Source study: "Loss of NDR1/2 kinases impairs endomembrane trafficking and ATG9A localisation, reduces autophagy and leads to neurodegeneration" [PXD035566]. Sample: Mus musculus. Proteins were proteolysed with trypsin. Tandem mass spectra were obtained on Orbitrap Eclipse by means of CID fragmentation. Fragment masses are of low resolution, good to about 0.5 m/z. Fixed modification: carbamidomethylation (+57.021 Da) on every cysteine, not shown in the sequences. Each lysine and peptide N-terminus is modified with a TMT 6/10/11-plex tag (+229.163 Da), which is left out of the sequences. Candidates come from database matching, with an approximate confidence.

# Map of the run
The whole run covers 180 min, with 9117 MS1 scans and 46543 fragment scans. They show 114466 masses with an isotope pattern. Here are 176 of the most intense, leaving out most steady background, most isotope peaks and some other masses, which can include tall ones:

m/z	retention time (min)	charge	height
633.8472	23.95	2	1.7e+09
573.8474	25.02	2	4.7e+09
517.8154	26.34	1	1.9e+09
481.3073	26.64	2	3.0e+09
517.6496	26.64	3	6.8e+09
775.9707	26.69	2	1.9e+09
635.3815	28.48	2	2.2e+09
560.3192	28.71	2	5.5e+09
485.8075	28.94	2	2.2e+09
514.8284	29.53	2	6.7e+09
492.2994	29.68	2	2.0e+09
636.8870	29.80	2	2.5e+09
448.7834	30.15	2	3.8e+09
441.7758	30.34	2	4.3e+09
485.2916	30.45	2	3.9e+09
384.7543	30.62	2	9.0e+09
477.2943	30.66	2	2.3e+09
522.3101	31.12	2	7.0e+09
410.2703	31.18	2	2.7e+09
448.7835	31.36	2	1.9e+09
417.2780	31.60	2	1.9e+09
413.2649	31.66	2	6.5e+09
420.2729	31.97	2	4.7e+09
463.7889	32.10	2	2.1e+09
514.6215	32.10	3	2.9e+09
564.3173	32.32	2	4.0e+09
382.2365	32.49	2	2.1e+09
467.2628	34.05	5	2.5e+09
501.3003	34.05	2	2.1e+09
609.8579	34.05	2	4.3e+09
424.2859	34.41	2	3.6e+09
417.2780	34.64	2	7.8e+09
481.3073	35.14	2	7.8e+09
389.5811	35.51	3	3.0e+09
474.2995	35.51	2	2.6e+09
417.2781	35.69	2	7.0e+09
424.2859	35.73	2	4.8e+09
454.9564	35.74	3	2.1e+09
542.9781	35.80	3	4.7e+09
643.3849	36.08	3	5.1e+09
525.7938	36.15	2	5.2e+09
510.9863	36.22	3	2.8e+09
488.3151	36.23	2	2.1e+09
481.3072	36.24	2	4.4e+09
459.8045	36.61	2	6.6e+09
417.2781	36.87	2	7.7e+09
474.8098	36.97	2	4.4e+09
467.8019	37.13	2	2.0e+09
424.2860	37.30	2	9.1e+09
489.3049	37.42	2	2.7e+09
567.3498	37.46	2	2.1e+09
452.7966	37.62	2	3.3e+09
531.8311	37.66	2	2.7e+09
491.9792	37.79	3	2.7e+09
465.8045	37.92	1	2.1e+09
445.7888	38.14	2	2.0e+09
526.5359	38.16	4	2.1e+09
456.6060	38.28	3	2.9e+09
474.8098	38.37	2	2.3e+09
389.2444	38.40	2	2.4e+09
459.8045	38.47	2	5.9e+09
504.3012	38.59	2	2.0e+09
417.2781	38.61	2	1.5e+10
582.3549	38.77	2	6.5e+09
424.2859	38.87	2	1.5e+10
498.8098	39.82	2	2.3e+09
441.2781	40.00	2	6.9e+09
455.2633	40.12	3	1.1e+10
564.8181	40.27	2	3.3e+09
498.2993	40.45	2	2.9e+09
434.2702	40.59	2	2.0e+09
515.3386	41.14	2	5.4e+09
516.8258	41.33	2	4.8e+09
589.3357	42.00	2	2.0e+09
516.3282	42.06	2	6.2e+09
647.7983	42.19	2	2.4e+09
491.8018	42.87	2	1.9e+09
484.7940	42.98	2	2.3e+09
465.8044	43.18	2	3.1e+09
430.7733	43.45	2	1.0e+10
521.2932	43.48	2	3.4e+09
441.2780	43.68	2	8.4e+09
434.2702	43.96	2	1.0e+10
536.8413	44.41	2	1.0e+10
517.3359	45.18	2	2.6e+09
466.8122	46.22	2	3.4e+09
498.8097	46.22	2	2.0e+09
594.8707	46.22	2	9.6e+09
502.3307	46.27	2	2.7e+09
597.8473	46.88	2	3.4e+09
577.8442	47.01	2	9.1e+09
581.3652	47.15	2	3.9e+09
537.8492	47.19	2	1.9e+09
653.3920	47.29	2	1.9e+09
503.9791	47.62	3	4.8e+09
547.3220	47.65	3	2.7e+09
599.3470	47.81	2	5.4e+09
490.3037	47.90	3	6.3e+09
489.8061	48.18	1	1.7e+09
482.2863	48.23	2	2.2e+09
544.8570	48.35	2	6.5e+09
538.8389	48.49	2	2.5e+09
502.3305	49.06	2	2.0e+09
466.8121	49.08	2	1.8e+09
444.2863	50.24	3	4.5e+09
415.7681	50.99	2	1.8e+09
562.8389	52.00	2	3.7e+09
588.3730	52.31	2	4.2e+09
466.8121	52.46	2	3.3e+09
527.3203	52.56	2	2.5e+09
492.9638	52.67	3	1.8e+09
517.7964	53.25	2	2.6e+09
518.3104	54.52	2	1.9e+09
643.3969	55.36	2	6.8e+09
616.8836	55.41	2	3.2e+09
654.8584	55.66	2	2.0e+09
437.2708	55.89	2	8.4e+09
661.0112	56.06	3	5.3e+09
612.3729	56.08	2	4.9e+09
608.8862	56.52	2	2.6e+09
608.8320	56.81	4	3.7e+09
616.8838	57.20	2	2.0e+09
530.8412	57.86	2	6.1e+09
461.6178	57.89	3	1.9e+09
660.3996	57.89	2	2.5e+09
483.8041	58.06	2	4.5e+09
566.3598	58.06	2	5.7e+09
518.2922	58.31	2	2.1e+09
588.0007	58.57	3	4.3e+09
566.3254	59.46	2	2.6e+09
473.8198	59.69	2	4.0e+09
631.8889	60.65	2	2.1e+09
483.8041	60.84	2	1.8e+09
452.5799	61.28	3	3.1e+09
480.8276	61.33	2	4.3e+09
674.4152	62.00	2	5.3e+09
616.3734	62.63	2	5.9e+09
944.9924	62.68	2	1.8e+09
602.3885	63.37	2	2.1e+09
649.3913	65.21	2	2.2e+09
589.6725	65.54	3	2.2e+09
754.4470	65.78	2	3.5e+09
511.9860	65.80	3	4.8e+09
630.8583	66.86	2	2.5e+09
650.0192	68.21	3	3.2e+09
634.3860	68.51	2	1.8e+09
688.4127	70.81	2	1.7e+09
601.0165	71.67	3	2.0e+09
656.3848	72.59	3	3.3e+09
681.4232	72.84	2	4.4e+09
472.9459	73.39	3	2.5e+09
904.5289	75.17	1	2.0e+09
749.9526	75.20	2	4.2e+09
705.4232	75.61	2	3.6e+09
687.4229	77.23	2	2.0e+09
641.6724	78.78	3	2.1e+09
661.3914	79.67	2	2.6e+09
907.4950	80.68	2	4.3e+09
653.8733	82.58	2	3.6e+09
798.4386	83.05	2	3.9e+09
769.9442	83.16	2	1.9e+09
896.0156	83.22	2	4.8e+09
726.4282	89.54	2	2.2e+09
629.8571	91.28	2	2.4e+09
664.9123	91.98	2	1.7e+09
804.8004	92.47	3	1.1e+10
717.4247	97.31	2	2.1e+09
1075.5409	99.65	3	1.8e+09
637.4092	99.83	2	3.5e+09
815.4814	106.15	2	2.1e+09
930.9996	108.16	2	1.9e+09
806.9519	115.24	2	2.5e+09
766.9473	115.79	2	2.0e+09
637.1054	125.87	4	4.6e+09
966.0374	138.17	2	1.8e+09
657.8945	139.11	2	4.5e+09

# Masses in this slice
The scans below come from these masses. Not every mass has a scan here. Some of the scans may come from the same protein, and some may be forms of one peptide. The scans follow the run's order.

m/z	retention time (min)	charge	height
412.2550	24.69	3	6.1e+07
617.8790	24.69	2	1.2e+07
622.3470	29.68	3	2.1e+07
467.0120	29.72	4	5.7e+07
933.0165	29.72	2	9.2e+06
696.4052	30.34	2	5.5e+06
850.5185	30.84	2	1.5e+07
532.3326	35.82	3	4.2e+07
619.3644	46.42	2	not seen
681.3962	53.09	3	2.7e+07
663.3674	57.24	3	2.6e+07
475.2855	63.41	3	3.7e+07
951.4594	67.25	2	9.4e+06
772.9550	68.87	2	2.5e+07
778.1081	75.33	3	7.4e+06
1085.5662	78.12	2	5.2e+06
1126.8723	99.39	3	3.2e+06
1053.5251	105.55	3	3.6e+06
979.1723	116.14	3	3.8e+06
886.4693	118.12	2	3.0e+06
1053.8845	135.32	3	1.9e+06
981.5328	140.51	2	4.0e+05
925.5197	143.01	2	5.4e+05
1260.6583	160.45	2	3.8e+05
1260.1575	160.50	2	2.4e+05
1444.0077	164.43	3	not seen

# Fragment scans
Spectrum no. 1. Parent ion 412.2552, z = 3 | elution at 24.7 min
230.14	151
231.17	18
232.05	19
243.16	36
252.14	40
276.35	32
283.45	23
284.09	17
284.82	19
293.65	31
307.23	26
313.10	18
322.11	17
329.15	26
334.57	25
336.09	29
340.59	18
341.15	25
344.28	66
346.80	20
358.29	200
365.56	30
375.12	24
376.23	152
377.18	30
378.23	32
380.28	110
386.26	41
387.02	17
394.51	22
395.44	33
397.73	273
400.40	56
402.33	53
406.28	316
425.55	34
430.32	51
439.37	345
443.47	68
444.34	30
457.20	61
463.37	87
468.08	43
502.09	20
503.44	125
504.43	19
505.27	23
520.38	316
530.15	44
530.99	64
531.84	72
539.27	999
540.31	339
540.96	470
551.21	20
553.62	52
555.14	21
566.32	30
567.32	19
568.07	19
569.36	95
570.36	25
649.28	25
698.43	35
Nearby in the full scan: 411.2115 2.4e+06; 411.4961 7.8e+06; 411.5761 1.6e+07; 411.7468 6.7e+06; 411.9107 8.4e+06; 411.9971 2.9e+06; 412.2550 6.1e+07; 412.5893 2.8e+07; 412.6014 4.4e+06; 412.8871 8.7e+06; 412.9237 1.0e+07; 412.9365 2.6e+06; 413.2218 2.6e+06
Candidates, best first:
  VRTEGSK (99%)
Peak assignments:
230.14	151	?
231.17	18	?
232.05	19	?
243.16	36	?
252.14	40	?
276.35	32	?
283.45	23	?
284.09	17	?
284.82	19	?
293.65	31	?
307.23	26	?
313.10	18	?
322.11	17	?
329.15	26	?
334.57	25	?
336.09	29	?
340.59	18	?
341.15	25	?
344.28	66	?
346.80	20	?
358.29	200	b4++ or y1-H2O
365.56	30	?
375.12	24	?
376.23	152	y1
377.18	30	y1 iso1
378.23	32	?
380.28	110	?
386.26	41	?
387.02	17	?
394.51	22	?
395.44	33	?
397.73	273	?
400.40	56	?
402.33	53	?
406.28	316	p-H2O+++
425.55	34	?
430.32	51	?
439.37	345	?
443.47	68	?
444.34	30	?
457.20	61	?
463.37	87	y2
468.08	43	?
502.09	20	?
503.44	125	y3-NH3
504.43	19	y3-NH3 iso1
505.27	23	?
520.38	316	y3
530.15	44	?
530.99	64	?
531.84	72	?
539.27	999	?
540.31	339	?
540.96	470	?
551.21	20	?
553.62	52	?
555.14	21	?
566.32	30	?
567.32	19	?
568.07	19	?
569.36	95	b3-NH3
570.36	25	b3-NH3 iso1
649.28	25	?
698.43	35	?

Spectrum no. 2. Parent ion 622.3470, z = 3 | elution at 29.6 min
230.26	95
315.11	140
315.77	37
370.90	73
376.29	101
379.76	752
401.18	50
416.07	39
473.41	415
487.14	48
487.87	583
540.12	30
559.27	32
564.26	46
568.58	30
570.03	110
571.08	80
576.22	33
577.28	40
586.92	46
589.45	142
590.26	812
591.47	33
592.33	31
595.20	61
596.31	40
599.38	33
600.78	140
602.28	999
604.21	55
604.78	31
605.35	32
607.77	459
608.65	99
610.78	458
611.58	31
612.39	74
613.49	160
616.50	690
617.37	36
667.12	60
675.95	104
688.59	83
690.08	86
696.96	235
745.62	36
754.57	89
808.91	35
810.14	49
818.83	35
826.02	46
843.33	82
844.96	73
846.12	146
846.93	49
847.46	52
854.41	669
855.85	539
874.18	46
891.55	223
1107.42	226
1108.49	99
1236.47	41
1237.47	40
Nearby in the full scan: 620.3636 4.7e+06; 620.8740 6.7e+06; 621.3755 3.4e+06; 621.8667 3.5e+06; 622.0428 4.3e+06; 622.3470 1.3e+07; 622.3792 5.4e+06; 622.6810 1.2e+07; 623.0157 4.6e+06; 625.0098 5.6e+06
Candidates, best first:
  TRFQESEERPK (99%)
Peak assignments:
230.26	95	?
315.11	140	y3++
315.77	37	?
370.90	73	?
376.29	101	y1
379.76	752	y4++
401.18	50	?
416.07	39	?
473.41	415	y2
487.14	48	?
487.87	583	y6++
540.12	30	?
559.27	32	?
564.26	46	?
568.58	30	?
570.03	110	?
571.08	80	?
576.22	33	?
577.28	40	?
586.92	46	?
589.45	142	?
590.26	812	?
591.47	33	?
592.33	31	?
595.20	61	?
596.31	40	?
599.38	33	?
600.78	140	?
602.28	999	?
604.21	55	?
604.78	31	?
605.35	32	?
607.77	459	?
608.65	99	?
610.78	458	?
611.58	31	?
612.39	74	y3-NH3
613.49	160	?
616.50	690	?
617.37	36	?
667.12	60	?
675.95	104	?
688.59	83	?
690.08	86	y9++
696.96	235	b9++
745.62	36	?
754.57	89	?
808.91	35	?
810.14	49	?
818.83	35	?
826.02	46	?
843.33	82	?
844.96	73	?
846.12	146	?
846.93	49	?
847.46	52	?
854.41	669	?
855.85	539	?
874.18	46	?
891.55	223	b5
1107.42	226	b7
1108.49	99	b7 iso1
1236.47	41	b8
1237.47	40	b8 iso1

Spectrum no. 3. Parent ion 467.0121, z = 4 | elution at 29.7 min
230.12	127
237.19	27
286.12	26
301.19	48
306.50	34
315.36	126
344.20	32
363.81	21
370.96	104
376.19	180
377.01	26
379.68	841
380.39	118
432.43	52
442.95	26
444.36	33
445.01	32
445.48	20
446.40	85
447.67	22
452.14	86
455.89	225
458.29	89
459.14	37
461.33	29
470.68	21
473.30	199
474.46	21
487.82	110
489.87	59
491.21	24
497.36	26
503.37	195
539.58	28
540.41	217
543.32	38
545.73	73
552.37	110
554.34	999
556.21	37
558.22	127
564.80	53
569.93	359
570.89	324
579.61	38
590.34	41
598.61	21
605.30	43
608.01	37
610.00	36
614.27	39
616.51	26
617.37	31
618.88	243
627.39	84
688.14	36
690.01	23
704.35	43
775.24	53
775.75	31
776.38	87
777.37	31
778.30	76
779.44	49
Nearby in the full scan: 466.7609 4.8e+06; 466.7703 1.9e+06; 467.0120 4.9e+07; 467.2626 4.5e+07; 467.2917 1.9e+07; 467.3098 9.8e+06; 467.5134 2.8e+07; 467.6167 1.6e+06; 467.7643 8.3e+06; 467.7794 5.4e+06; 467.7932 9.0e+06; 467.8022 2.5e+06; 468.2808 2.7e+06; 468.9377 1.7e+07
The same neutral mass as scan 2, at another charge and at about the same time. Recurring here: that scan's y1, y2, y3++, y4++ and y6++.
Candidates, best first:
  TRFQESEERPK (99%)
Peak assignments:
230.12	127	?
237.19	27	?
286.12	26	?
301.19	48	?
306.50	34	?
315.36	126	y3++
344.20	32	?
363.81	21	?
370.96	104	?
376.19	180	y1
377.01	26	y1 iso1
379.68	841	y4++
380.39	118	?
432.43	52	?
442.95	26	?
444.36	33	?
445.01	32	?
445.48	20	?
446.40	85	b5++
447.67	22	?
452.14	86	?
455.89	225	?
458.29	89	?
459.14	37	?
461.33	29	?
470.68	21	?
473.30	199	y2
474.46	21	y2 iso1
487.82	110	y6++
489.87	59	?
491.21	24	?
497.36	26	?
503.37	195	?
539.58	28	?
540.41	217	?
543.32	38	?
545.73	73	?
552.37	110	y7++
554.34	999	b7++
556.21	37	?
558.22	127	?
564.80	53	?
569.93	359	?
570.89	324	?
579.61	38	?
590.34	41	?
598.61	21	?
605.30	43	?
608.01	37	?
610.00	36	?
614.27	39	?
616.51	26	?
617.37	31	?
618.88	243	b8++
627.39	84	?
688.14	36	?
690.01	23	?
704.35	43	?
775.24	53	?
775.75	31	?
776.38	87	?
777.37	31	?
778.30	76	?
779.44	49	?

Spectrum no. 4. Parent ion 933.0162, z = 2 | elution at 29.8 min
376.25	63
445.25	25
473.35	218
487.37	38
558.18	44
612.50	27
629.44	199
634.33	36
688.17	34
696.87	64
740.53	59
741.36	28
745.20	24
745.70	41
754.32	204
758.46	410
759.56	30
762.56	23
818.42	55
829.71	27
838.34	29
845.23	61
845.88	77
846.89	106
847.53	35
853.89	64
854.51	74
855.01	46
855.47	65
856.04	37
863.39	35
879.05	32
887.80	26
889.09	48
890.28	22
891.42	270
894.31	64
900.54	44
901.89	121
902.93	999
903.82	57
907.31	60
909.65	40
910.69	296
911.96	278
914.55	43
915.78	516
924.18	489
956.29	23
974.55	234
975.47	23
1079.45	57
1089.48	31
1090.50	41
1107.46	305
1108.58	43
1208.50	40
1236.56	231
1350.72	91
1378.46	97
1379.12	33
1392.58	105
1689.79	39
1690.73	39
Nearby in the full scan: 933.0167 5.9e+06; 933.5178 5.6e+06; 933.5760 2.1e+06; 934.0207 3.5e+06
Same neutral mass as scan 2, in a different charge state and at about the same time. The peaks in common include scan 2's b5, b7, b8, y1 and y2.
Candidates, best first:
  TRFQESEERPK (99%)
Peak assignments:
376.25	63	y1
445.25	25	?
473.35	218	y2
487.37	38	b2
558.18	44	?
612.50	27	?
629.44	199	y3
634.33	36	b3
688.17	34	?
696.87	64	?
740.53	59	?
741.36	28	?
745.20	24	?
745.70	41	?
754.32	204	?
758.46	410	y4
759.56	30	y4 iso1
762.56	23	?
818.42	55	?
829.71	27	?
838.34	29	?
845.23	61	?
845.88	77	?
846.89	106	?
847.53	35	?
853.89	64	?
854.51	74	?
855.01	46	?
855.47	65	?
856.04	37	?
863.39	35	?
879.05	32	?
887.80	26	?
889.09	48	?
890.28	22	?
891.42	270	b5
894.31	64	?
900.54	44	?
901.89	121	?
902.93	999	?
903.82	57	?
907.31	60	?
909.65	40	?
910.69	296	?
911.96	278	?
914.55	43	?
915.78	516	?
924.18	489	p-H2O++
956.29	23	?
974.55	234	y6
975.47	23	y6 iso1
1079.45	57	?
1089.48	31	b7-H2O
1090.50	41	b7-NH3
1107.46	305	b7
1108.58	43	b7 iso1
1208.50	40	?
1236.56	231	b8
1350.72	91	?
1378.46	97	?
1379.12	33	?
1392.58	105	b9
1689.79	39	?
1690.73	39	?

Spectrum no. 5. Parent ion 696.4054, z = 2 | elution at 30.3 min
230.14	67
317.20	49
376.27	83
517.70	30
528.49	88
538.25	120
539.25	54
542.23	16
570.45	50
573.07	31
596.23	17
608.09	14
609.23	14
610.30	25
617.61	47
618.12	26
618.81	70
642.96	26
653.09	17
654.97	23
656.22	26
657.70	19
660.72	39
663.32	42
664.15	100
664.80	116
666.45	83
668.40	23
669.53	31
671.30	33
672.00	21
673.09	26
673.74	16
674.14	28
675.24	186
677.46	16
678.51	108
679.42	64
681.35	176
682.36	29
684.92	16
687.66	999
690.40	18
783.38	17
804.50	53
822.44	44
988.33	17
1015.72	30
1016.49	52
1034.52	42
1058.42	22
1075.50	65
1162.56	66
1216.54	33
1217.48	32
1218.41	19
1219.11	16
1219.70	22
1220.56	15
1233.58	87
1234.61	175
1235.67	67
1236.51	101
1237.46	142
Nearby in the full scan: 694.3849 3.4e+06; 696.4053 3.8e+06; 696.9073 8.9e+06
Candidates, best first:
  SPREPGYK (95%)
Peak assignments:
230.14	67	?
317.20	49	b1
376.27	83	y1
517.70	30	?
528.49	88	?
538.25	120	y7++
539.25	54	?
542.23	16	?
570.45	50	b3
573.07	31	?
596.23	17	?
608.09	14	?
609.23	14	?
610.30	25	?
617.61	47	?
618.12	26	?
618.81	70	?
642.96	26	?
653.09	17	?
654.97	23	?
656.22	26	?
657.70	19	?
660.72	39	?
663.32	42	?
664.15	100	?
664.80	116	?
666.45	83	?
668.40	23	?
669.53	31	?
671.30	33	?
672.00	21	?
673.09	26	?
673.74	16	?
674.14	28	?
675.24	186	?
677.46	16	?
678.51	108	?
679.42	64	?
681.35	176	b4-H2O
682.36	29	?
684.92	16	?
687.66	999	p-H2O++
690.40	18	?
783.38	17	?
804.50	53	y5-H2O
822.44	44	y5
988.33	17	?
1015.72	30	?
1016.49	52	b7
1034.52	42	?
1058.42	22	?
1075.50	65	y7
1162.56	66	?
1216.54	33	?
1217.48	32	?
1218.41	19	?
1219.11	16	?
1219.70	22	?
1220.56	15	?
1233.58	87	?
1234.61	175	?
1235.67	67	?
1236.51	101	?
1237.46	142	?

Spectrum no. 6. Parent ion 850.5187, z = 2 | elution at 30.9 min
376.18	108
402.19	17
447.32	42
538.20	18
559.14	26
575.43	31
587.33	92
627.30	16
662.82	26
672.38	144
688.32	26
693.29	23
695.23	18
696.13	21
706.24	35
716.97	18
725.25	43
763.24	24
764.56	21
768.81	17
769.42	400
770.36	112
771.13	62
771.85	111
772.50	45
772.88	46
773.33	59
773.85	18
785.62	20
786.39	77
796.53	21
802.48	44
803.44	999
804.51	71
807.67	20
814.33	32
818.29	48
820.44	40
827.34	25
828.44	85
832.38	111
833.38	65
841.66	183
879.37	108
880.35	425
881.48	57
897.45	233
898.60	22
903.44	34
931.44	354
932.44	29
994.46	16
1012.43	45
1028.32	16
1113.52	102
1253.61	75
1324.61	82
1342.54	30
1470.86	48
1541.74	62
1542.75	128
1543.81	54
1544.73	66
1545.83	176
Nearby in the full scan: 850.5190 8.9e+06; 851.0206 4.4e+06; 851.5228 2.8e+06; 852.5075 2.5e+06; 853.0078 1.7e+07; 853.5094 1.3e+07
Candidates, best first:
  KTDQPPQAK (99%)
Peak assignments:
376.18	108	y1
402.19	17	?
447.32	42	y2
538.20	18	?
559.14	26	?
575.43	31	y3
587.33	92	b1
627.30	16	?
662.82	26	b8++
672.38	144	y4
688.32	26	b2
693.29	23	?
695.23	18	?
696.13	21	?
706.24	35	?
716.97	18	?
725.25	43	?
763.24	24	?
764.56	21	?
768.81	17	?
769.42	400	y5
770.36	112	y5 iso1
771.13	62	?
771.85	111	?
772.50	45	?
772.88	46	?
773.33	59	?
773.85	18	?
785.62	20	?
786.39	77	b3-NH3
796.53	21	?
802.48	44	?
803.44	999	b3
804.51	71	b3 iso1
807.67	20	?
814.33	32	?
818.29	48	?
820.44	40	?
827.34	25	?
828.44	85	?
832.38	111	?
833.38	65	?
841.66	183	p-H2O++
879.37	108	y6-H2O
880.35	425	y6-NH3
881.48	57	y6-NH3 iso1
897.45	233	y6
898.60	22	y6 iso1
903.44	34	a4
931.44	354	b4
932.44	29	b4 iso1
994.46	16	y7-H2O
1012.43	45	y7
1028.32	16	?
1113.52	102	y8
1253.61	75	b7
1324.61	82	b8
1342.54	30	?
1470.86	48	?
1541.74	62	?
1542.75	128	?
1543.81	54	?
1544.73	66	?
1545.83	176	?

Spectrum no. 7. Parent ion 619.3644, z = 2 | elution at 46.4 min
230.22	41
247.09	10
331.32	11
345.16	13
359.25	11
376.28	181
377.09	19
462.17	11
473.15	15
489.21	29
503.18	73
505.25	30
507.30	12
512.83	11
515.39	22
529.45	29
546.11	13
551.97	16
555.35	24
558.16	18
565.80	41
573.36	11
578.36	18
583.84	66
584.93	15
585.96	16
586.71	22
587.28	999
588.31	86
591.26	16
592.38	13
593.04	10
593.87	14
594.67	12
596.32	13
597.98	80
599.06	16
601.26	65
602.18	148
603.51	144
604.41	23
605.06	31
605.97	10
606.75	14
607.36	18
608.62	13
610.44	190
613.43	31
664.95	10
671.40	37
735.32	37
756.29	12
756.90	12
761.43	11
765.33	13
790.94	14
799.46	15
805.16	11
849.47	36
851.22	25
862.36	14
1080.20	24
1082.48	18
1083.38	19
Candidates, best first:
  TGDM[Oxidation]VLK (99%)
Peak assignments:
230.22	41	?
247.09	10	?
331.32	11	?
345.16	13	?
359.25	11	?
376.28	181	y1
377.09	19	y1 iso1
462.17	11	?
473.15	15	?
489.21	29	y2
503.18	73	b3
505.25	30	?
507.30	12	?
512.83	11	?
515.39	22	?
529.45	29	?
546.11	13	?
551.97	16	?
555.35	24	?
558.16	18	?
565.80	41	?
573.36	11	?
578.36	18	?
583.84	66	?
584.93	15	?
585.96	16	?
586.71	22	?
587.28	999	?
588.31	86	y3
591.26	16	?
592.38	13	?
593.04	10	?
593.87	14	?
594.67	12	?
596.32	13	?
597.98	80	?
599.06	16	?
601.26	65	?
602.18	148	?
603.51	144	?
604.41	23	?
605.06	31	?
605.97	10	?
606.75	14	?
607.36	18	?
608.62	13	?
610.44	190	p-H2O++
613.43	31	?
664.95	10	?
671.40	37	?
735.32	37	y4
756.29	12	?
756.90	12	?
761.43	11	?
765.33	13	?
790.94	14	?
799.46	15	?
805.16	11	?
849.47	36	?
851.22	25	?
862.36	14	?
1080.20	24	?
1082.48	18	?
1083.38	19	?

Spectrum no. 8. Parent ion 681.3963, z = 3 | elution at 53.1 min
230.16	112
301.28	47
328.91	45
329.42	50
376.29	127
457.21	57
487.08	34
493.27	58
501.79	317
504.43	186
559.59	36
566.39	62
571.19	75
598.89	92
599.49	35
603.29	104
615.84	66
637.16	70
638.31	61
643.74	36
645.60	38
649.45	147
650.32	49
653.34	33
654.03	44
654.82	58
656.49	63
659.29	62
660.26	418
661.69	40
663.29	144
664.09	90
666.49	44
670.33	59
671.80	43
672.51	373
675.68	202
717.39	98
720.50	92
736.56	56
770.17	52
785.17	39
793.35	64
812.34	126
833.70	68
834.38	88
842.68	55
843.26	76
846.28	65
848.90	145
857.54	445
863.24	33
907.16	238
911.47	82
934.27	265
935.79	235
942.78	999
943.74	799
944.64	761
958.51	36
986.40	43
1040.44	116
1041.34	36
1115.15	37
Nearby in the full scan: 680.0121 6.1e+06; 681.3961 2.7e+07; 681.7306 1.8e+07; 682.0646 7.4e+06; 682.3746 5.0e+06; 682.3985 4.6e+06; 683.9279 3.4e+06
Candidates, best first:
  VQNLQVERENVQK (99%)
Peak assignments:
230.16	112	?
301.28	47	a1
328.91	45	?
329.42	50	?
376.29	127	y1
457.21	57	b2
487.08	34	?
493.27	58	?
501.79	317	y6++
504.43	186	y2
559.59	36	?
566.39	62	?
571.19	75	b3
598.89	92	b8++
599.49	35	?
603.29	104	y3
615.84	66	y8++
637.16	70	?
638.31	61	?
643.74	36	?
645.60	38	?
649.45	147	?
650.32	49	?
653.34	33	?
654.03	44	?
654.82	58	?
656.49	63	?
659.29	62	?
660.26	418	?
661.69	40	?
663.29	144	b9++
664.09	90	?
666.49	44	?
670.33	59	?
671.80	43	?
672.51	373	?
675.68	202	p-H2O+++
717.39	98	y4
720.50	92	b10++
736.56	56	y10++
770.17	52	?
785.17	39	?
793.35	64	y11++
812.34	126	b5
833.70	68	?
834.38	88	b12++
842.68	55	?
843.26	76	?
846.28	65	y5
848.90	145	y12-NH3++ or y12-H2O++
857.54	445	y12++
863.24	33	?
907.16	238	?
911.47	82	b6
934.27	265	?
935.79	235	?
942.78	999	?
943.74	799	?
944.64	761	?
958.51	36	?
986.40	43	?
1040.44	116	b7
1041.34	36	b7 iso1
1115.15	37	?

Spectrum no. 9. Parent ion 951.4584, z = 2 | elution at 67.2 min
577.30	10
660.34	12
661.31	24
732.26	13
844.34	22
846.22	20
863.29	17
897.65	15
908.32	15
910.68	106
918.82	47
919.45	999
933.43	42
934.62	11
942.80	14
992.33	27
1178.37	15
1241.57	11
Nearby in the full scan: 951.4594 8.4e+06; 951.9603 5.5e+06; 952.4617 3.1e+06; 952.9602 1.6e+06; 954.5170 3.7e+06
Candidates, best first:
  STNEAMEWM[Oxidation]NSK (90%)
Peak assignments:
577.30	10	y3
660.34	12	?
661.31	24	b4
732.26	13	?
844.34	22	?
846.22	20	?
863.29	17	?
897.65	15	?
908.32	15	?
910.68	106	y5
918.82	47	?
919.45	999	?
933.43	42	?
934.62	11	?
942.80	14	?
992.33	27	b7
1178.37	15	?
1241.57	11	?

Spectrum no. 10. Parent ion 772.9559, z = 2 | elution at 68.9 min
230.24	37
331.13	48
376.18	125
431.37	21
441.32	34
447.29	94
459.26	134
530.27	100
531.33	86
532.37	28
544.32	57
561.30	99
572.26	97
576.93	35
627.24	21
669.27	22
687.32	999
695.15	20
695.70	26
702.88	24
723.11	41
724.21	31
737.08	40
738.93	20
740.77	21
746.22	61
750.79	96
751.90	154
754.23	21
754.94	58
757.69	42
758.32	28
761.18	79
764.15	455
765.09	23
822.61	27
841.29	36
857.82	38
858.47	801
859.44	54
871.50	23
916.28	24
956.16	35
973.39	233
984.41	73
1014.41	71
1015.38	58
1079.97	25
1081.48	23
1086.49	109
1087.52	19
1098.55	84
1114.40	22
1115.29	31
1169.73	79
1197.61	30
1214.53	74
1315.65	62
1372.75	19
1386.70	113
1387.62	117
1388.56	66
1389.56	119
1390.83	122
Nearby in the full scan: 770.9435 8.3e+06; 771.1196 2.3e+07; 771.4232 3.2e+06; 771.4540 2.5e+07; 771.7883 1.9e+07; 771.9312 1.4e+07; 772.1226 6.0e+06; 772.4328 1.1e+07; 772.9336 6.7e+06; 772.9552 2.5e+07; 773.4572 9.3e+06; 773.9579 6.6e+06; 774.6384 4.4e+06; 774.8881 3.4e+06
Candidates, best first:
  TQIDSPLNAK (98%)
Peak assignments:
230.24	37	?
331.13	48	b1
376.18	125	y1
431.37	21	a2
441.32	34	b2-H2O
447.29	94	y2
459.26	134	b2
530.27	100	?
531.33	86	?
532.37	28	?
544.32	57	?
561.30	99	y3
572.26	97	b3
576.93	35	?
627.24	21	?
669.27	22	b4-H2O
687.32	999	b4
695.15	20	?
695.70	26	?
702.88	24	?
723.11	41	?
724.21	31	?
737.08	40	?
738.93	20	?
740.77	21	?
746.22	61	?
750.79	96	?
751.90	154	?
754.23	21	?
754.94	58	?
757.69	42	?
758.32	28	?
761.18	79	?
764.15	455	p-H2O++
765.09	23	?
822.61	27	?
841.29	36	?
857.82	38	?
858.47	801	y6
859.44	54	y6 iso1
871.50	23	b6
916.28	24	?
956.16	35	?
973.39	233	y7
984.41	73	b7
1014.41	71	?
1015.38	58	?
1079.97	25	?
1081.48	23	b8-NH3
1086.49	109	y8
1087.52	19	y8 iso1
1098.55	84	b8
1114.40	22	?
1115.29	31	?
1169.73	79	?
1197.61	30	y9-NH3
1214.53	74	y9
1315.65	62	?
1372.75	19	?
1386.70	113	?
1387.62	117	?
1388.56	66	?
1389.56	119	?
1390.83	122	?

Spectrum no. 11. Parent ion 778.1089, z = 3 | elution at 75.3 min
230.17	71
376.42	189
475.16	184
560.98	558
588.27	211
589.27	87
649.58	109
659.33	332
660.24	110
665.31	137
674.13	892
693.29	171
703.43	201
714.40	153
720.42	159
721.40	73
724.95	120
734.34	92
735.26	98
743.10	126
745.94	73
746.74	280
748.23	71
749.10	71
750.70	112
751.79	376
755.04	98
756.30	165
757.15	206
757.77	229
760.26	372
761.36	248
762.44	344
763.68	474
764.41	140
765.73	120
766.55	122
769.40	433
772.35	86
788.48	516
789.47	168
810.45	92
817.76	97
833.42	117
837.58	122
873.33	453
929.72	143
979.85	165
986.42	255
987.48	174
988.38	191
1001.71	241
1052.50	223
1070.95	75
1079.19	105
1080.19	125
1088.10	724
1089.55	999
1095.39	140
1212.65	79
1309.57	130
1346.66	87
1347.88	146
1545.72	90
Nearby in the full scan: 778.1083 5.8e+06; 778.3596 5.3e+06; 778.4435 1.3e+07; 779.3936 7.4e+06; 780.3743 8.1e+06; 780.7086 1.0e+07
Candidates, best first:
  TGSIAEPTPESSILSTRK (99%)
Peak assignments:
230.17	71	?
376.42	189	?
475.16	184	b3
560.98	558	y8++
588.27	211	b4
589.27	87	b4 iso1
649.58	109	?
659.33	332	b5
660.24	110	b5 iso1
665.31	137	?
674.13	892	y10++
693.29	171	?
703.43	201	y4-NH3
714.40	153	?
720.42	159	y4
721.40	73	y4 iso1
724.95	120	?
734.34	92	?
735.26	98	?
743.10	126	?
745.94	73	?
746.74	280	?
748.23	71	?
749.10	71	?
750.70	112	b13++
751.79	376	?
755.04	98	?
756.30	165	?
757.15	206	?
757.77	229	?
760.26	372	?
761.36	248	?
762.44	344	?
763.68	474	?
764.41	140	?
765.73	120	?
766.55	122	?
769.40	433	?
772.35	86	p-H2O+++
788.48	516	b6
789.47	168	b6 iso1
810.45	92	?
817.76	97	?
833.42	117	y5
837.58	122	y13++
873.33	453	y14++
929.72	143	y15++
979.85	165	?
986.42	255	b8
987.48	174	b8 iso1
988.38	191	?
1001.71	241	y17++
1052.50	223	?
1070.95	75	?
1079.19	105	?
1080.19	125	?
1088.10	724	?
1089.55	999	?
1095.39	140	?
1212.65	79	b10
1309.57	130	?
1346.66	87	y10
1347.88	146	?
1545.72	90	?

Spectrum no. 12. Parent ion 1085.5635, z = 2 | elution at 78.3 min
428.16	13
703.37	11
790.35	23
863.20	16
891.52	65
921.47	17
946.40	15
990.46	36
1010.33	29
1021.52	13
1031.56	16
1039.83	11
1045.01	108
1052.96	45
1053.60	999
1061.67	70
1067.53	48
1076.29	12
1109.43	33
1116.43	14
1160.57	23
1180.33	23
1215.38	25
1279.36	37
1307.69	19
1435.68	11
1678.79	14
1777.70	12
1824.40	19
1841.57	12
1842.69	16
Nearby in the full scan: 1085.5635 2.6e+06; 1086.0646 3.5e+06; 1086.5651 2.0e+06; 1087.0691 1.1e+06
Candidates, best first: not identified

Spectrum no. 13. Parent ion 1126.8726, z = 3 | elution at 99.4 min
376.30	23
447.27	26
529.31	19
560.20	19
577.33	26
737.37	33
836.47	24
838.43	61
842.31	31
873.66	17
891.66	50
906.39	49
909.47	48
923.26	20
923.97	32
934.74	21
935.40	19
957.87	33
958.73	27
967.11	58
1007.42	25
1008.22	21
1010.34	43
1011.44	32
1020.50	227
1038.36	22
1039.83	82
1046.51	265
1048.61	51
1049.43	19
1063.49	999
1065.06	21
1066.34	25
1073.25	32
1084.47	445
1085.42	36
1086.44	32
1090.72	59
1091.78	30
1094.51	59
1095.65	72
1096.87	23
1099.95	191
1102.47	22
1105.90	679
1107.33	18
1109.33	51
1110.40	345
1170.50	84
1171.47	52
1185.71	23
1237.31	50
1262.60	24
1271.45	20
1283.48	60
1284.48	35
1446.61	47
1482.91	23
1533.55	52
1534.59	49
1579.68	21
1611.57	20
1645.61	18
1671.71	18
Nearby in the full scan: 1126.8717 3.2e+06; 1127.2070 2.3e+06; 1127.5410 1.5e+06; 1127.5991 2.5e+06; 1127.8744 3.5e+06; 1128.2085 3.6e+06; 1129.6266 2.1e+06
Candidates, best first:
  SVLTM[Oxidation]EPVSFENEHSYLCTATCGSGK (99%)
Peak assignments:
376.30	23	y1
447.27	26	?
529.31	19	b3
560.20	19	?
577.33	26	y4
737.37	33	y5
836.47	24	?
838.43	61	y6
842.31	31	?
873.66	17	?
891.66	50	?
906.39	49	b6
909.47	48	y7
923.26	20	?
923.97	32	?
934.74	21	?
935.40	19	?
957.87	33	?
958.73	27	?
967.11	58	b15++
1007.42	25	?
1008.22	21	?
1010.34	43	y8
1011.44	32	y8 iso1
1020.50	227	?
1038.36	22	?
1039.83	82	b16-H2O++ or b16-NH3++
1046.51	265	?
1048.61	51	b16++
1049.43	19	?
1063.49	999	?
1065.06	21	?
1066.34	25	?
1073.25	32	?
1084.47	445	b8-H2O
1085.42	36	b8-H2O iso1
1086.44	32	?
1090.72	59	?
1091.78	30	?
1094.51	59	?
1095.65	72	y17++
1096.87	23	?
1099.95	191	?
1102.47	22	b8
1105.90	679	?
1107.33	18	?
1109.33	51	?
1110.40	345	?
1170.50	84	y9
1171.47	52	?
1185.71	23	?
1237.31	50	y20++
1262.60	24	?
1271.45	20	?
1283.48	60	y10
1284.48	35	y10 iso1
1446.61	47	y11
1482.91	23	?
1533.55	52	y12
1534.59	49	y12 iso1
1579.68	21	b12
1611.57	20	?
1645.61	18	?
1671.71	18	?

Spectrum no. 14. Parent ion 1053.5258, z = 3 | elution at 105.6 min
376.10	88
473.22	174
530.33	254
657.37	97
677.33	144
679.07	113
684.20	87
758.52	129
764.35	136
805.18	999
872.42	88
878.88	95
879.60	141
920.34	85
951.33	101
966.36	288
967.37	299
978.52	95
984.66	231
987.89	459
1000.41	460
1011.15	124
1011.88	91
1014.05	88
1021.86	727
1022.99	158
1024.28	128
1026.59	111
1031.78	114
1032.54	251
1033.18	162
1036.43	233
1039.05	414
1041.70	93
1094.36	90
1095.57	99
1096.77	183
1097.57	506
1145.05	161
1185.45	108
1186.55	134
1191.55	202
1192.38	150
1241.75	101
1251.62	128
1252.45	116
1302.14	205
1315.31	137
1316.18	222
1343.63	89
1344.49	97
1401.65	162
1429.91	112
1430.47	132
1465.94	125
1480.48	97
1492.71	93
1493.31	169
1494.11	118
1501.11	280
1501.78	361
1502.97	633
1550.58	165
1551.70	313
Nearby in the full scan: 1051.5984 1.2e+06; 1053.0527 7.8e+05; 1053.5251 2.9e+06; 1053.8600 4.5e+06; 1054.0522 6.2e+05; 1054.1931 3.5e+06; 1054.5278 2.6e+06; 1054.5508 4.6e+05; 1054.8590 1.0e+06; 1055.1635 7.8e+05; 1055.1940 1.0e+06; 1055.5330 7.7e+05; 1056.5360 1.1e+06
Candidates, best first:
  AGGIETIANEYSDRCTPACVSFGPK (99%)
Peak assignments:
376.10	88	y1
473.22	174	y2
530.33	254	y3
657.37	97	b5
677.33	144	y4
679.07	113	?
684.20	87	?
758.52	129	b6
764.35	136	y5
805.18	999	y12++
872.42	88	?
878.88	95	?
879.60	141	?
920.34	85	?
951.33	101	?
966.36	288	?
967.37	299	?
978.52	95	?
984.66	231	b16++
987.89	459	y15++
1000.41	460	?
1011.15	124	?
1011.88	91	?
1014.05	88	?
1021.86	727	?
1022.99	158	?
1024.28	128	?
1026.59	111	?
1031.78	114	?
1032.54	251	?
1033.18	162	b17++
1036.43	233	?
1039.05	414	?
1041.70	93	?
1094.36	90	y8
1095.57	99	?
1096.77	183	?
1097.57	506	?
1145.05	161	?
1185.45	108	b10
1186.55	134	?
1191.55	202	y9
1192.38	150	y9 iso1
1241.75	101	b21++
1251.62	128	y20++
1252.45	116	?
1302.14	205	?
1315.31	137	b22++
1316.18	222	y21++
1343.63	89	b23++
1344.49	97	?
1401.65	162	?
1429.91	112	y24++
1430.47	132	?
1465.94	125	?
1480.48	97	?
1492.71	93	?
1493.31	169	?
1494.11	118	?
1501.11	280	?
1501.78	361	?
1502.97	633	?
1550.58	165	b13
1551.70	313	?

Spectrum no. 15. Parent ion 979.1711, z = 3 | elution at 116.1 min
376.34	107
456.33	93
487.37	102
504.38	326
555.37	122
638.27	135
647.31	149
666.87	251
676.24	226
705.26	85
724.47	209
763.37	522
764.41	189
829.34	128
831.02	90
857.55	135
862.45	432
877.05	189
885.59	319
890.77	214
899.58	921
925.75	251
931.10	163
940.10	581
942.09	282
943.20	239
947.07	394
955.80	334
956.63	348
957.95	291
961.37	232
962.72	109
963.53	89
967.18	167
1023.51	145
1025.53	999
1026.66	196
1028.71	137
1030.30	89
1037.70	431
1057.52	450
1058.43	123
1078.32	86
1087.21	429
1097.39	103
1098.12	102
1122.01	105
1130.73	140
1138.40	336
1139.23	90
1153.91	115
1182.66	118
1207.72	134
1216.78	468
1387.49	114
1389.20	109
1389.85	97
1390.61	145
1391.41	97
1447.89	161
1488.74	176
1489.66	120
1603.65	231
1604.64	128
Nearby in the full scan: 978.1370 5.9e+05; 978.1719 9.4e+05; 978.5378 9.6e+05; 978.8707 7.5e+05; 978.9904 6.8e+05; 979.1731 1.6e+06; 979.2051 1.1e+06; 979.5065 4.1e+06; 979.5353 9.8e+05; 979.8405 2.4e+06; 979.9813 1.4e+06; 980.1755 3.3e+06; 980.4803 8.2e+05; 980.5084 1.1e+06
Candidates, best first:
  LLVCNIDGCLTN[Deamidated]GHIYVSGDQK (98%)
Peak assignments:
376.34	107	y1
456.33	93	b2
487.37	102	?
504.38	326	y2
555.37	122	b3
638.27	135	?
647.31	149	?
666.87	251	y10++
676.24	226	y4
705.26	85	?
724.47	209	y11++
763.37	522	y5
764.41	189	y5 iso1
829.34	128	b5
831.02	90	b13++
857.55	135	?
862.45	432	y6
877.05	189	?
885.59	319	?
890.77	214	?
899.58	921	b14++
925.75	251	?
931.10	163	y15-H2O++
940.10	581	y15++
942.09	282	?
943.20	239	?
947.07	394	b15-H2O++
955.80	334	b15++
956.63	348	?
957.95	291	?
961.37	232	?
962.72	109	?
963.53	89	?
967.18	167	?
1023.51	145	?
1025.53	999	y7
1026.66	196	y7 iso1
1028.71	137	?
1030.30	89	?
1037.70	431	b16++
1057.52	450	b7
1058.43	123	b7 iso1
1078.32	86	?
1087.21	429	b17++
1097.39	103	?
1098.12	102	?
1122.01	105	?
1130.73	140	b18++
1138.40	336	y8
1139.23	90	y8 iso1
1153.91	115	?
1182.66	118	?
1207.72	134	b20-H2O++
1216.78	468	b20++
1387.49	114	b10
1389.20	109	?
1389.85	97	?
1390.61	145	?
1391.41	97	?
1447.89	161	?
1488.74	176	b11
1489.66	120	b11 iso1
1603.65	231	b12
1604.64	128	b12 iso1

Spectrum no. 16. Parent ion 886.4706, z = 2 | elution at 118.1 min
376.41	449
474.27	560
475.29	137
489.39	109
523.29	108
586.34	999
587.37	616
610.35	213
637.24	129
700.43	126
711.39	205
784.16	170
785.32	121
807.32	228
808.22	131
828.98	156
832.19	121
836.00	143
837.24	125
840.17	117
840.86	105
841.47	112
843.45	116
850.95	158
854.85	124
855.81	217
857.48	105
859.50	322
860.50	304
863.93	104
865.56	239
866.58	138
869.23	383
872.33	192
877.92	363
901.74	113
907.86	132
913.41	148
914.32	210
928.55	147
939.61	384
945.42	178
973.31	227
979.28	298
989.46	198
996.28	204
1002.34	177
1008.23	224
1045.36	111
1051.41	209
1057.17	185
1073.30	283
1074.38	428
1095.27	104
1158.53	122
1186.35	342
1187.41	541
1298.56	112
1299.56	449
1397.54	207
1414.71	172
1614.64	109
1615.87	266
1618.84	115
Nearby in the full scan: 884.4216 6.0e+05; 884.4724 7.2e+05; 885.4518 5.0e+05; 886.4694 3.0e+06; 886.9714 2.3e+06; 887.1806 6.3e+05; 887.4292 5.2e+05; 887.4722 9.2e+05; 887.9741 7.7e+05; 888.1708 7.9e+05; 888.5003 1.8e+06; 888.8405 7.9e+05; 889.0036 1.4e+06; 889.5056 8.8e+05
Candidates, best first:
  EDYFECIPLK (99%)
Peak assignments:
376.41	449	y1
474.27	560	b2
475.29	137	b2 iso1
489.39	109	y2
523.29	108	?
586.34	999	y3
587.37	616	?
610.35	213	?
637.24	129	b3
700.43	126	?
711.39	205	?
784.16	170	b4
785.32	121	?
807.32	228	?
808.22	131	?
828.98	156	?
832.19	121	?
836.00	143	?
837.24	125	?
840.17	117	?
840.86	105	?
841.47	112	?
843.45	116	?
850.95	158	?
854.85	124	?
855.81	217	?
857.48	105	?
859.50	322	y5
860.50	304	?
863.93	104	?
865.56	239	?
866.58	138	?
869.23	383	?
872.33	192	?
877.92	363	?
901.74	113	?
907.86	132	?
913.41	148	b5
914.32	210	?
928.55	147	?
939.61	384	?
945.42	178	?
973.31	227	?
979.28	298	?
989.46	198	?
996.28	204	?
1002.34	177	?
1008.23	224	?
1045.36	111	?
1051.41	209	?
1057.17	185	?
1073.30	283	b6
1074.38	428	?
1095.27	104	?
1158.53	122	?
1186.35	342	b7
1187.41	541	?
1298.56	112	y8
1299.56	449	?
1397.54	207	?
1414.71	172	?
1614.64	109	?
1615.87	266	?
1618.84	115	?

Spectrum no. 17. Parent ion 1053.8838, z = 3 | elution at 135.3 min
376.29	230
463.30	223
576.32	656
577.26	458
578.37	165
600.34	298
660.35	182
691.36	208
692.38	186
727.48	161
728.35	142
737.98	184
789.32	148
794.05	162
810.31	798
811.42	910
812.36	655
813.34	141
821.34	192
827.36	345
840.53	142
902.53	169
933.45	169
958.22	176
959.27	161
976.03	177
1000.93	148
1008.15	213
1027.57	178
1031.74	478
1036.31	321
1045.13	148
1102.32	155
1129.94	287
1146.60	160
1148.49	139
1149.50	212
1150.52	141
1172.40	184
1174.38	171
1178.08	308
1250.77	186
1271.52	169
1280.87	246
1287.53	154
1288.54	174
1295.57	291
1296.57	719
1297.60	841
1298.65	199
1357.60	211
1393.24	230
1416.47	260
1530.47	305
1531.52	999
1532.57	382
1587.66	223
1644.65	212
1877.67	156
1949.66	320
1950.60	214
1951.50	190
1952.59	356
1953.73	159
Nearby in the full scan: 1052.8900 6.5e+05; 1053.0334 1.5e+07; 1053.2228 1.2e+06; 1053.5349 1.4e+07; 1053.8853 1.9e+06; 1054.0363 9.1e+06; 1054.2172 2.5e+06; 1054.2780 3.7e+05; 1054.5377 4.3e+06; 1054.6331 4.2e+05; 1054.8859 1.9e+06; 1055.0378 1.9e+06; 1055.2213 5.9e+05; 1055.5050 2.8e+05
Candidates, best first:
  AALDAGVFQSVWVSTDHDEIENVAK (99%)
Peak assignments:
376.29	230	y1
463.30	223	?
576.32	656	?
577.26	458	?
578.37	165	?
600.34	298	b4
660.35	182	y4
691.36	208	?
692.38	186	?
727.48	161	?
728.35	142	?
737.98	184	b12++
789.32	148	y5
794.05	162	y12++
810.31	798	?
811.42	910	y19+++
812.36	655	?
813.34	141	?
821.34	192	?
827.36	345	b7
840.53	142	?
902.53	169	y6
933.45	169	?
958.22	176	?
959.27	161	?
976.03	177	?
1000.93	148	?
1008.15	213	?
1027.57	178	?
1031.74	478	y7
1036.31	321	?
1045.13	148	?
1102.32	155	?
1129.94	287	b19++
1146.60	160	y8
1148.49	139	?
1149.50	212	?
1150.52	141	?
1172.40	184	?
1174.38	171	?
1178.08	308	?
1250.77	186	b21++
1271.52	169	?
1280.87	246	y21++
1287.53	154	?
1288.54	174	b11
1295.57	291	?
1296.57	719	?
1297.60	841	?
1298.65	199	?
1357.60	211	b23++
1393.24	230	?
1416.47	260	?
1530.47	305	?
1531.52	999	?
1532.57	382	?
1587.66	223	?
1644.65	212	?
1877.67	156	?
1949.66	320	?
1950.60	214	?
1951.50	190	?
1952.59	356	?
1953.73	159	?

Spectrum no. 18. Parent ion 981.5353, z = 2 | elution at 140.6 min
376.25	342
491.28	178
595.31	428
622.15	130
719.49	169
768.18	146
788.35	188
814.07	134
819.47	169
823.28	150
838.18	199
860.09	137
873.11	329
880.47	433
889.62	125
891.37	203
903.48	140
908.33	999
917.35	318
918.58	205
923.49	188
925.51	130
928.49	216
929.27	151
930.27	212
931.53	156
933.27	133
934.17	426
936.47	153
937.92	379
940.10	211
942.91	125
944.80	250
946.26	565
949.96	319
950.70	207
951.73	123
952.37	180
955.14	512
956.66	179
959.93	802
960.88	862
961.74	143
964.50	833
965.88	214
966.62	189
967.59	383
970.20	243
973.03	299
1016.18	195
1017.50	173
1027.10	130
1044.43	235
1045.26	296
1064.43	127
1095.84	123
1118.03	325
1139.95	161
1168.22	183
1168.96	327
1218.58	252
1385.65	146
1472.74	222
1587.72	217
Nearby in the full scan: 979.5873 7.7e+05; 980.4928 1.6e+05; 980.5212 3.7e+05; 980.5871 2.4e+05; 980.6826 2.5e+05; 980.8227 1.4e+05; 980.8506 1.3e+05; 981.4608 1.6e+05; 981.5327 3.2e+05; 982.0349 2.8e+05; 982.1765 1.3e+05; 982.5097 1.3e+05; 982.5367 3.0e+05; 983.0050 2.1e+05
Candidates, best first:
  YFTFEVQVLDDK (90%)
Peak assignments:
376.25	342	y1
491.28	178	y2
595.31	428	?
622.15	130	?
719.49	169	y4
768.18	146	?
788.35	188	b4
814.07	134	?
819.47	169	?
823.28	150	?
838.18	199	?
860.09	137	?
873.11	329	?
880.47	433	?
889.62	125	?
891.37	203	?
903.48	140	?
908.33	999	?
917.35	318	b5
918.58	205	?
923.49	188	?
925.51	130	?
928.49	216	?
929.27	151	?
930.27	212	?
931.53	156	?
933.27	133	?
934.17	426	?
936.47	153	?
937.92	379	?
940.10	211	?
942.91	125	?
944.80	250	?
946.26	565	y6
949.96	319	?
950.70	207	?
951.73	123	?
952.37	180	?
955.14	512	?
956.66	179	?
959.93	802	?
960.88	862	?
961.74	143	?
964.50	833	?
965.88	214	?
966.62	189	?
967.59	383	?
970.20	243	?
973.03	299	?
1016.18	195	b6
1017.50	173	?
1027.10	130	?
1044.43	235	?
1045.26	296	y7
1064.43	127	?
1095.84	123	?
1118.03	325	?
1139.95	161	?
1168.22	183	?
1168.96	327	?
1218.58	252	?
1385.65	146	?
1472.74	222	?
1587.72	217	?

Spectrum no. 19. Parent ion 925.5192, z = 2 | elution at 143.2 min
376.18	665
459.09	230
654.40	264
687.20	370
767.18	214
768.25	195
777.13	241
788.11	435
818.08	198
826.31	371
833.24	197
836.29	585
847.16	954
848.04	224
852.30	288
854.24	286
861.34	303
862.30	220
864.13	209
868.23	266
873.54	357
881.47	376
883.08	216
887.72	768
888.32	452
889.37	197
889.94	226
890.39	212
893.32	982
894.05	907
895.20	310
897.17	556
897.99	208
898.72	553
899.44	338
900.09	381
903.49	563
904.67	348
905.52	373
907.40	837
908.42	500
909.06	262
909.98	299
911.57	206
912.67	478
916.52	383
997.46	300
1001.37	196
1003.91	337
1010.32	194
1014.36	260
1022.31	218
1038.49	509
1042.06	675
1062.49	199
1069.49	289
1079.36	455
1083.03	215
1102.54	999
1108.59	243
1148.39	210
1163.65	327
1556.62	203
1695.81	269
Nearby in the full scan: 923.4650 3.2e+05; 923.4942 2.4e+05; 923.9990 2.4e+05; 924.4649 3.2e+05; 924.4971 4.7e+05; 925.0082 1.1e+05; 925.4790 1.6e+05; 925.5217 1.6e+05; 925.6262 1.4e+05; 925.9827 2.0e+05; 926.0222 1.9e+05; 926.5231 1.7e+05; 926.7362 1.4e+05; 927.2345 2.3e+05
Candidates, best first:
  NDLDTLLSMEIK (90%)
Peak assignments:
376.18	665	y1
459.09	230	b2
654.40	264	?
687.20	370	b4
767.18	214	?
768.25	195	?
777.13	241	?
788.11	435	b5
818.08	198	?
826.31	371	?
833.24	197	?
836.29	585	y5
847.16	954	?
848.04	224	?
852.30	288	?
854.24	286	?
861.34	303	?
862.30	220	?
864.13	209	?
868.23	266	?
873.54	357	?
881.47	376	?
883.08	216	?
887.72	768	?
888.32	452	?
889.37	197	?
889.94	226	?
890.39	212	?
893.32	982	?
894.05	907	?
895.20	310	?
897.17	556	?
897.99	208	?
898.72	553	?
899.44	338	?
900.09	381	?
903.49	563	?
904.67	348	?
905.52	373	?
907.40	837	?
908.42	500	?
909.06	262	?
909.98	299	?
911.57	206	?
912.67	478	?
916.52	383	p-H2O++
997.46	300	?
1001.37	196	?
1003.91	337	?
1010.32	194	?
1014.36	260	b7
1022.31	218	?
1038.49	509	?
1042.06	675	?
1062.49	199	y7
1069.49	289	?
1079.36	455	?
1083.03	215	?
1102.54	999	?
1108.59	243	?
1148.39	210	?
1163.65	327	y8
1556.62	203	?
1695.81	269	?

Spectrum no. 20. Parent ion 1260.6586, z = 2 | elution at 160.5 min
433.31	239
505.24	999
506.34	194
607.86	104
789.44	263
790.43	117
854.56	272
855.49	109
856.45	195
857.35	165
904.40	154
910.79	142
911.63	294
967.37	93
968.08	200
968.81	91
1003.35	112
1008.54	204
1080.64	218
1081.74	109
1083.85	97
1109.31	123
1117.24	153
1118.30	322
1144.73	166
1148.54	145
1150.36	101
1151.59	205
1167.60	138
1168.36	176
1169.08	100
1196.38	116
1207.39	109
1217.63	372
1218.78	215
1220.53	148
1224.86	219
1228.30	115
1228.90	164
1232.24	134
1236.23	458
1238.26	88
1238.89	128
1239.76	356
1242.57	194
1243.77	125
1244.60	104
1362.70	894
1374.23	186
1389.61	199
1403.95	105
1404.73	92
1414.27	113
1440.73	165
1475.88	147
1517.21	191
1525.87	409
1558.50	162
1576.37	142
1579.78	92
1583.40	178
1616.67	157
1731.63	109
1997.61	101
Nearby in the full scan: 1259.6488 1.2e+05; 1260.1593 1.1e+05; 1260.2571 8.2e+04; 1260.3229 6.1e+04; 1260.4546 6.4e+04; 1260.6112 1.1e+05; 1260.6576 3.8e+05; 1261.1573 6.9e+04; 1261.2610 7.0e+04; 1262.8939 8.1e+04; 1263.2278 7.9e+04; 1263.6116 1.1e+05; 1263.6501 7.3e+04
Candidates, best first:
  CDPPLEVTDLFVDIQDGK as its M+1 isotope (60%)
Peak assignments:
433.31	239	y2
505.24	999	b2
506.34	194	b2 iso1
607.86	104	?
789.44	263	y5
790.43	117	y5 iso1
854.56	272	y13++
855.49	109	?
856.45	195	?
857.35	165	?
904.40	154	y6
910.79	142	?
911.63	294	?
967.37	93	?
968.08	200	?
968.81	91	?
1003.35	112	y7
1008.54	204	?
1080.64	218	?
1081.74	109	?
1083.85	97	?
1109.31	123	?
1117.24	153	?
1118.30	322	?
1144.73	166	?
1148.54	145	?
1150.36	101	?
1151.59	205	?
1167.60	138	?
1168.36	176	?
1169.08	100	?
1196.38	116	?
1207.39	109	?
1217.63	372	?
1218.78	215	?
1220.53	148	?
1224.86	219	?
1228.30	115	?
1228.90	164	?
1232.24	134	?
1236.23	458	?
1238.26	88	?
1238.89	128	?
1239.76	356	?
1242.57	194	?
1243.77	125	?
1244.60	104	?
1362.70	894	?
1374.23	186	?
1389.61	199	?
1403.95	105	?
1404.73	92	?
1414.27	113	?
1440.73	165	?
1475.88	147	?
1517.21	191	?
1525.87	409	?
1558.50	162	?
1576.37	142	?
1579.78	92	?
1583.40	178	?
1616.67	157	?
1731.63	109	?
1997.61	101	?

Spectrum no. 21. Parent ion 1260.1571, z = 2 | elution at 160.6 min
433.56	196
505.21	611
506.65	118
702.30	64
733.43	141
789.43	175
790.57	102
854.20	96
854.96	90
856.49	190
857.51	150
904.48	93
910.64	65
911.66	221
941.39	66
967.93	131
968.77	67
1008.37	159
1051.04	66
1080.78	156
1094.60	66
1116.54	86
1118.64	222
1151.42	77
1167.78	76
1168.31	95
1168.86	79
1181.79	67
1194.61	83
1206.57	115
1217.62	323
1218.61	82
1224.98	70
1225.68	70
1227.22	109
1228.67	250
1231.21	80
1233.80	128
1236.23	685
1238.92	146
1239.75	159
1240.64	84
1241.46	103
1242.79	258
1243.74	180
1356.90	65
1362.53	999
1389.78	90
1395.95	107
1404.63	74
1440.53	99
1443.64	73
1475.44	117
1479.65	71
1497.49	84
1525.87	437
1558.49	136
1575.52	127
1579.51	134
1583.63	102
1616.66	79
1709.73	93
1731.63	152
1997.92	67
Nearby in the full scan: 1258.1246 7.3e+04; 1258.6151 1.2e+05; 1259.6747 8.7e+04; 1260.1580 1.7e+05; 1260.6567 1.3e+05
Candidates, best first:
  CDPPLEVTDLFVDIQDGK (90%)
Peak assignments:
433.56	196	?
505.21	611	b2
506.65	118	?
702.30	64	?
733.43	141	?
789.43	175	y5
790.57	102	y5 iso1
854.20	96	?
854.96	90	?
856.49	190	?
857.51	150	?
904.48	93	y6
910.64	65	?
911.66	221	?
941.39	66	b6
967.93	131	?
968.77	67	?
1008.37	159	y16++
1051.04	66	?
1080.78	156	?
1094.60	66	?
1116.54	86	?
1118.64	222	?
1151.42	77	?
1167.78	76	?
1168.31	95	?
1168.86	79	?
1181.79	67	?
1194.61	83	?
1206.57	115	?
1217.62	323	?
1218.61	82	?
1224.98	70	?
1225.68	70	?
1227.22	109	?
1228.67	250	a9
1231.21	80	?
1233.80	128	?
1236.23	685	?
1238.92	146	?
1239.75	159	?
1240.64	84	?
1241.46	103	?
1242.79	258	?
1243.74	180	?
1356.90	65	?
1362.53	999	?
1389.78	90	?
1395.95	107	?
1404.63	74	?
1440.53	99	?
1443.64	73	?
1475.44	117	?
1479.65	71	y11
1497.49	84	?
1525.87	437	?
1558.49	136	?
1575.52	127	?
1579.51	134	?
1583.63	102	?
1616.66	79	?
1709.73	93	?
1731.63	152	?
1997.92	67	y16-NH3

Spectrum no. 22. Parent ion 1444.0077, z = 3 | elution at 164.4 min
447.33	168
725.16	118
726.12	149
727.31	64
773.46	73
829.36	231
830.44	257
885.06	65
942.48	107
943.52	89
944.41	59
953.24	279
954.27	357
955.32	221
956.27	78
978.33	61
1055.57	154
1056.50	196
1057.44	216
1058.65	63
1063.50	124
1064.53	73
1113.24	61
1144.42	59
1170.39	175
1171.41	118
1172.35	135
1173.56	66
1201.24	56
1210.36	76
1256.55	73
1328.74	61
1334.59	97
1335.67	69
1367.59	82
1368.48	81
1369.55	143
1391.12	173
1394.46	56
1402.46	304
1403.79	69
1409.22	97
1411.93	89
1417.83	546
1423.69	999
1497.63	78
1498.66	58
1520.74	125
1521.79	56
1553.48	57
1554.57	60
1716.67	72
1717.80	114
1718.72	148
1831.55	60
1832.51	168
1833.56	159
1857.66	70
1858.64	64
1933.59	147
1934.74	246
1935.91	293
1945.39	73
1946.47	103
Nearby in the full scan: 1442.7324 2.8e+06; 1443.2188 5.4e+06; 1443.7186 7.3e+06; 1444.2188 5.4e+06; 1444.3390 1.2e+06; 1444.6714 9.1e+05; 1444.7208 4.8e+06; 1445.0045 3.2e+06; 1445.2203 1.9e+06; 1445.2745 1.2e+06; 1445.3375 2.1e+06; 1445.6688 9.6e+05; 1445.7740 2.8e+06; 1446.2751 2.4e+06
Candidates, best first: not identified

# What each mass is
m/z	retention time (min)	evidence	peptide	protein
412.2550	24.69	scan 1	VRTEGSK	Vcam1
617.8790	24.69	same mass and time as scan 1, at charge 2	VRTEGSK	Vcam1
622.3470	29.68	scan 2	TRFQESEERPK	Hspa4
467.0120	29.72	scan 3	TRFQESEERPK	Hspa4
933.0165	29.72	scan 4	TRFQESEERPK	Hspa4
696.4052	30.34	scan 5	SPREPGYK	Thrap3
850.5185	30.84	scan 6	KTDQPPQAK	Hspa4
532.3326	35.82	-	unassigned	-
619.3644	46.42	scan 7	TGDM[Oxidation]VLK	Vcam1
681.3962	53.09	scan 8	VQNLQVERENVQK	Clmn
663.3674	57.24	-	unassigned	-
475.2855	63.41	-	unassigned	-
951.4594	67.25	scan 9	STNEAMEWM[Oxidation]NSK	Hspa4
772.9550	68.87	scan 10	TQIDSPLNAK	Vcam1
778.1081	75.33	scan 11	TGSIAEPTPESSILSTRK	Clmn
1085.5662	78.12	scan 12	unassigned	-
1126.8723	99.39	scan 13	SVLTM[Oxidation]EPVSFENEHSYLCTATCGSGK	Vcam1
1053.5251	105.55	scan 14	AGGIETIANEYSDRCTPACVSFGPK	Hspa4
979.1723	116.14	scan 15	LLVCNIDGCLTN[Deamidated]GHIYVSGDQK	Cmas
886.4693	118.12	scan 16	EDYFECIPLK	Clmn
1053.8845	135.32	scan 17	AALDAGVFQSVWVSTDHDEIENVAK	Cmas
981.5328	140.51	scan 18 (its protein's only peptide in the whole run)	YFTFEVQVLDDK	Cfap20 (rests on one peptide)
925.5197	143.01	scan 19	NDLDTLLSMEIK	Elmo1
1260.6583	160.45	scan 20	CDPPLEVTDLFVDIQDGK as its M+1 isotope (uncertain)	Clmn, if the peptide is right
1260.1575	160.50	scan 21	CDPPLEVTDLFVDIQDGK	Clmn
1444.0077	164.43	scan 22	unassigned	-

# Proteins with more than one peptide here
- Scans 1, 7, 10 and 13: 4 peptides of Vascular cell adhesion protein 1 (Vcam1, P29533). These scans cover residues 61-103 and 641-647 of its 739 residues.
- Scans 2, 3, 4, 6, 9 and 14: 4 peptides of Heat shock 70 kDa protein 4 (Hspa4, Q61316). These scans cover residues 20-44, 562-570, 688-698 and 738-749 of its 841 residues.
- Scans 8, 11, 16 and 21: 4 peptides of Calmin (Clmn, Q8C5W0). These scans cover residues 23-35, 49-66, 395-412 and 563-572 of its 1052 residues. Scan 20 may belong here too.
- Scans 15 and 17: 2 peptides of N-acylneuraminate cytidylyltransferase (Cmas, Q99KK2). These scans cover residues 76-100 and 275-296 of its 432 residues.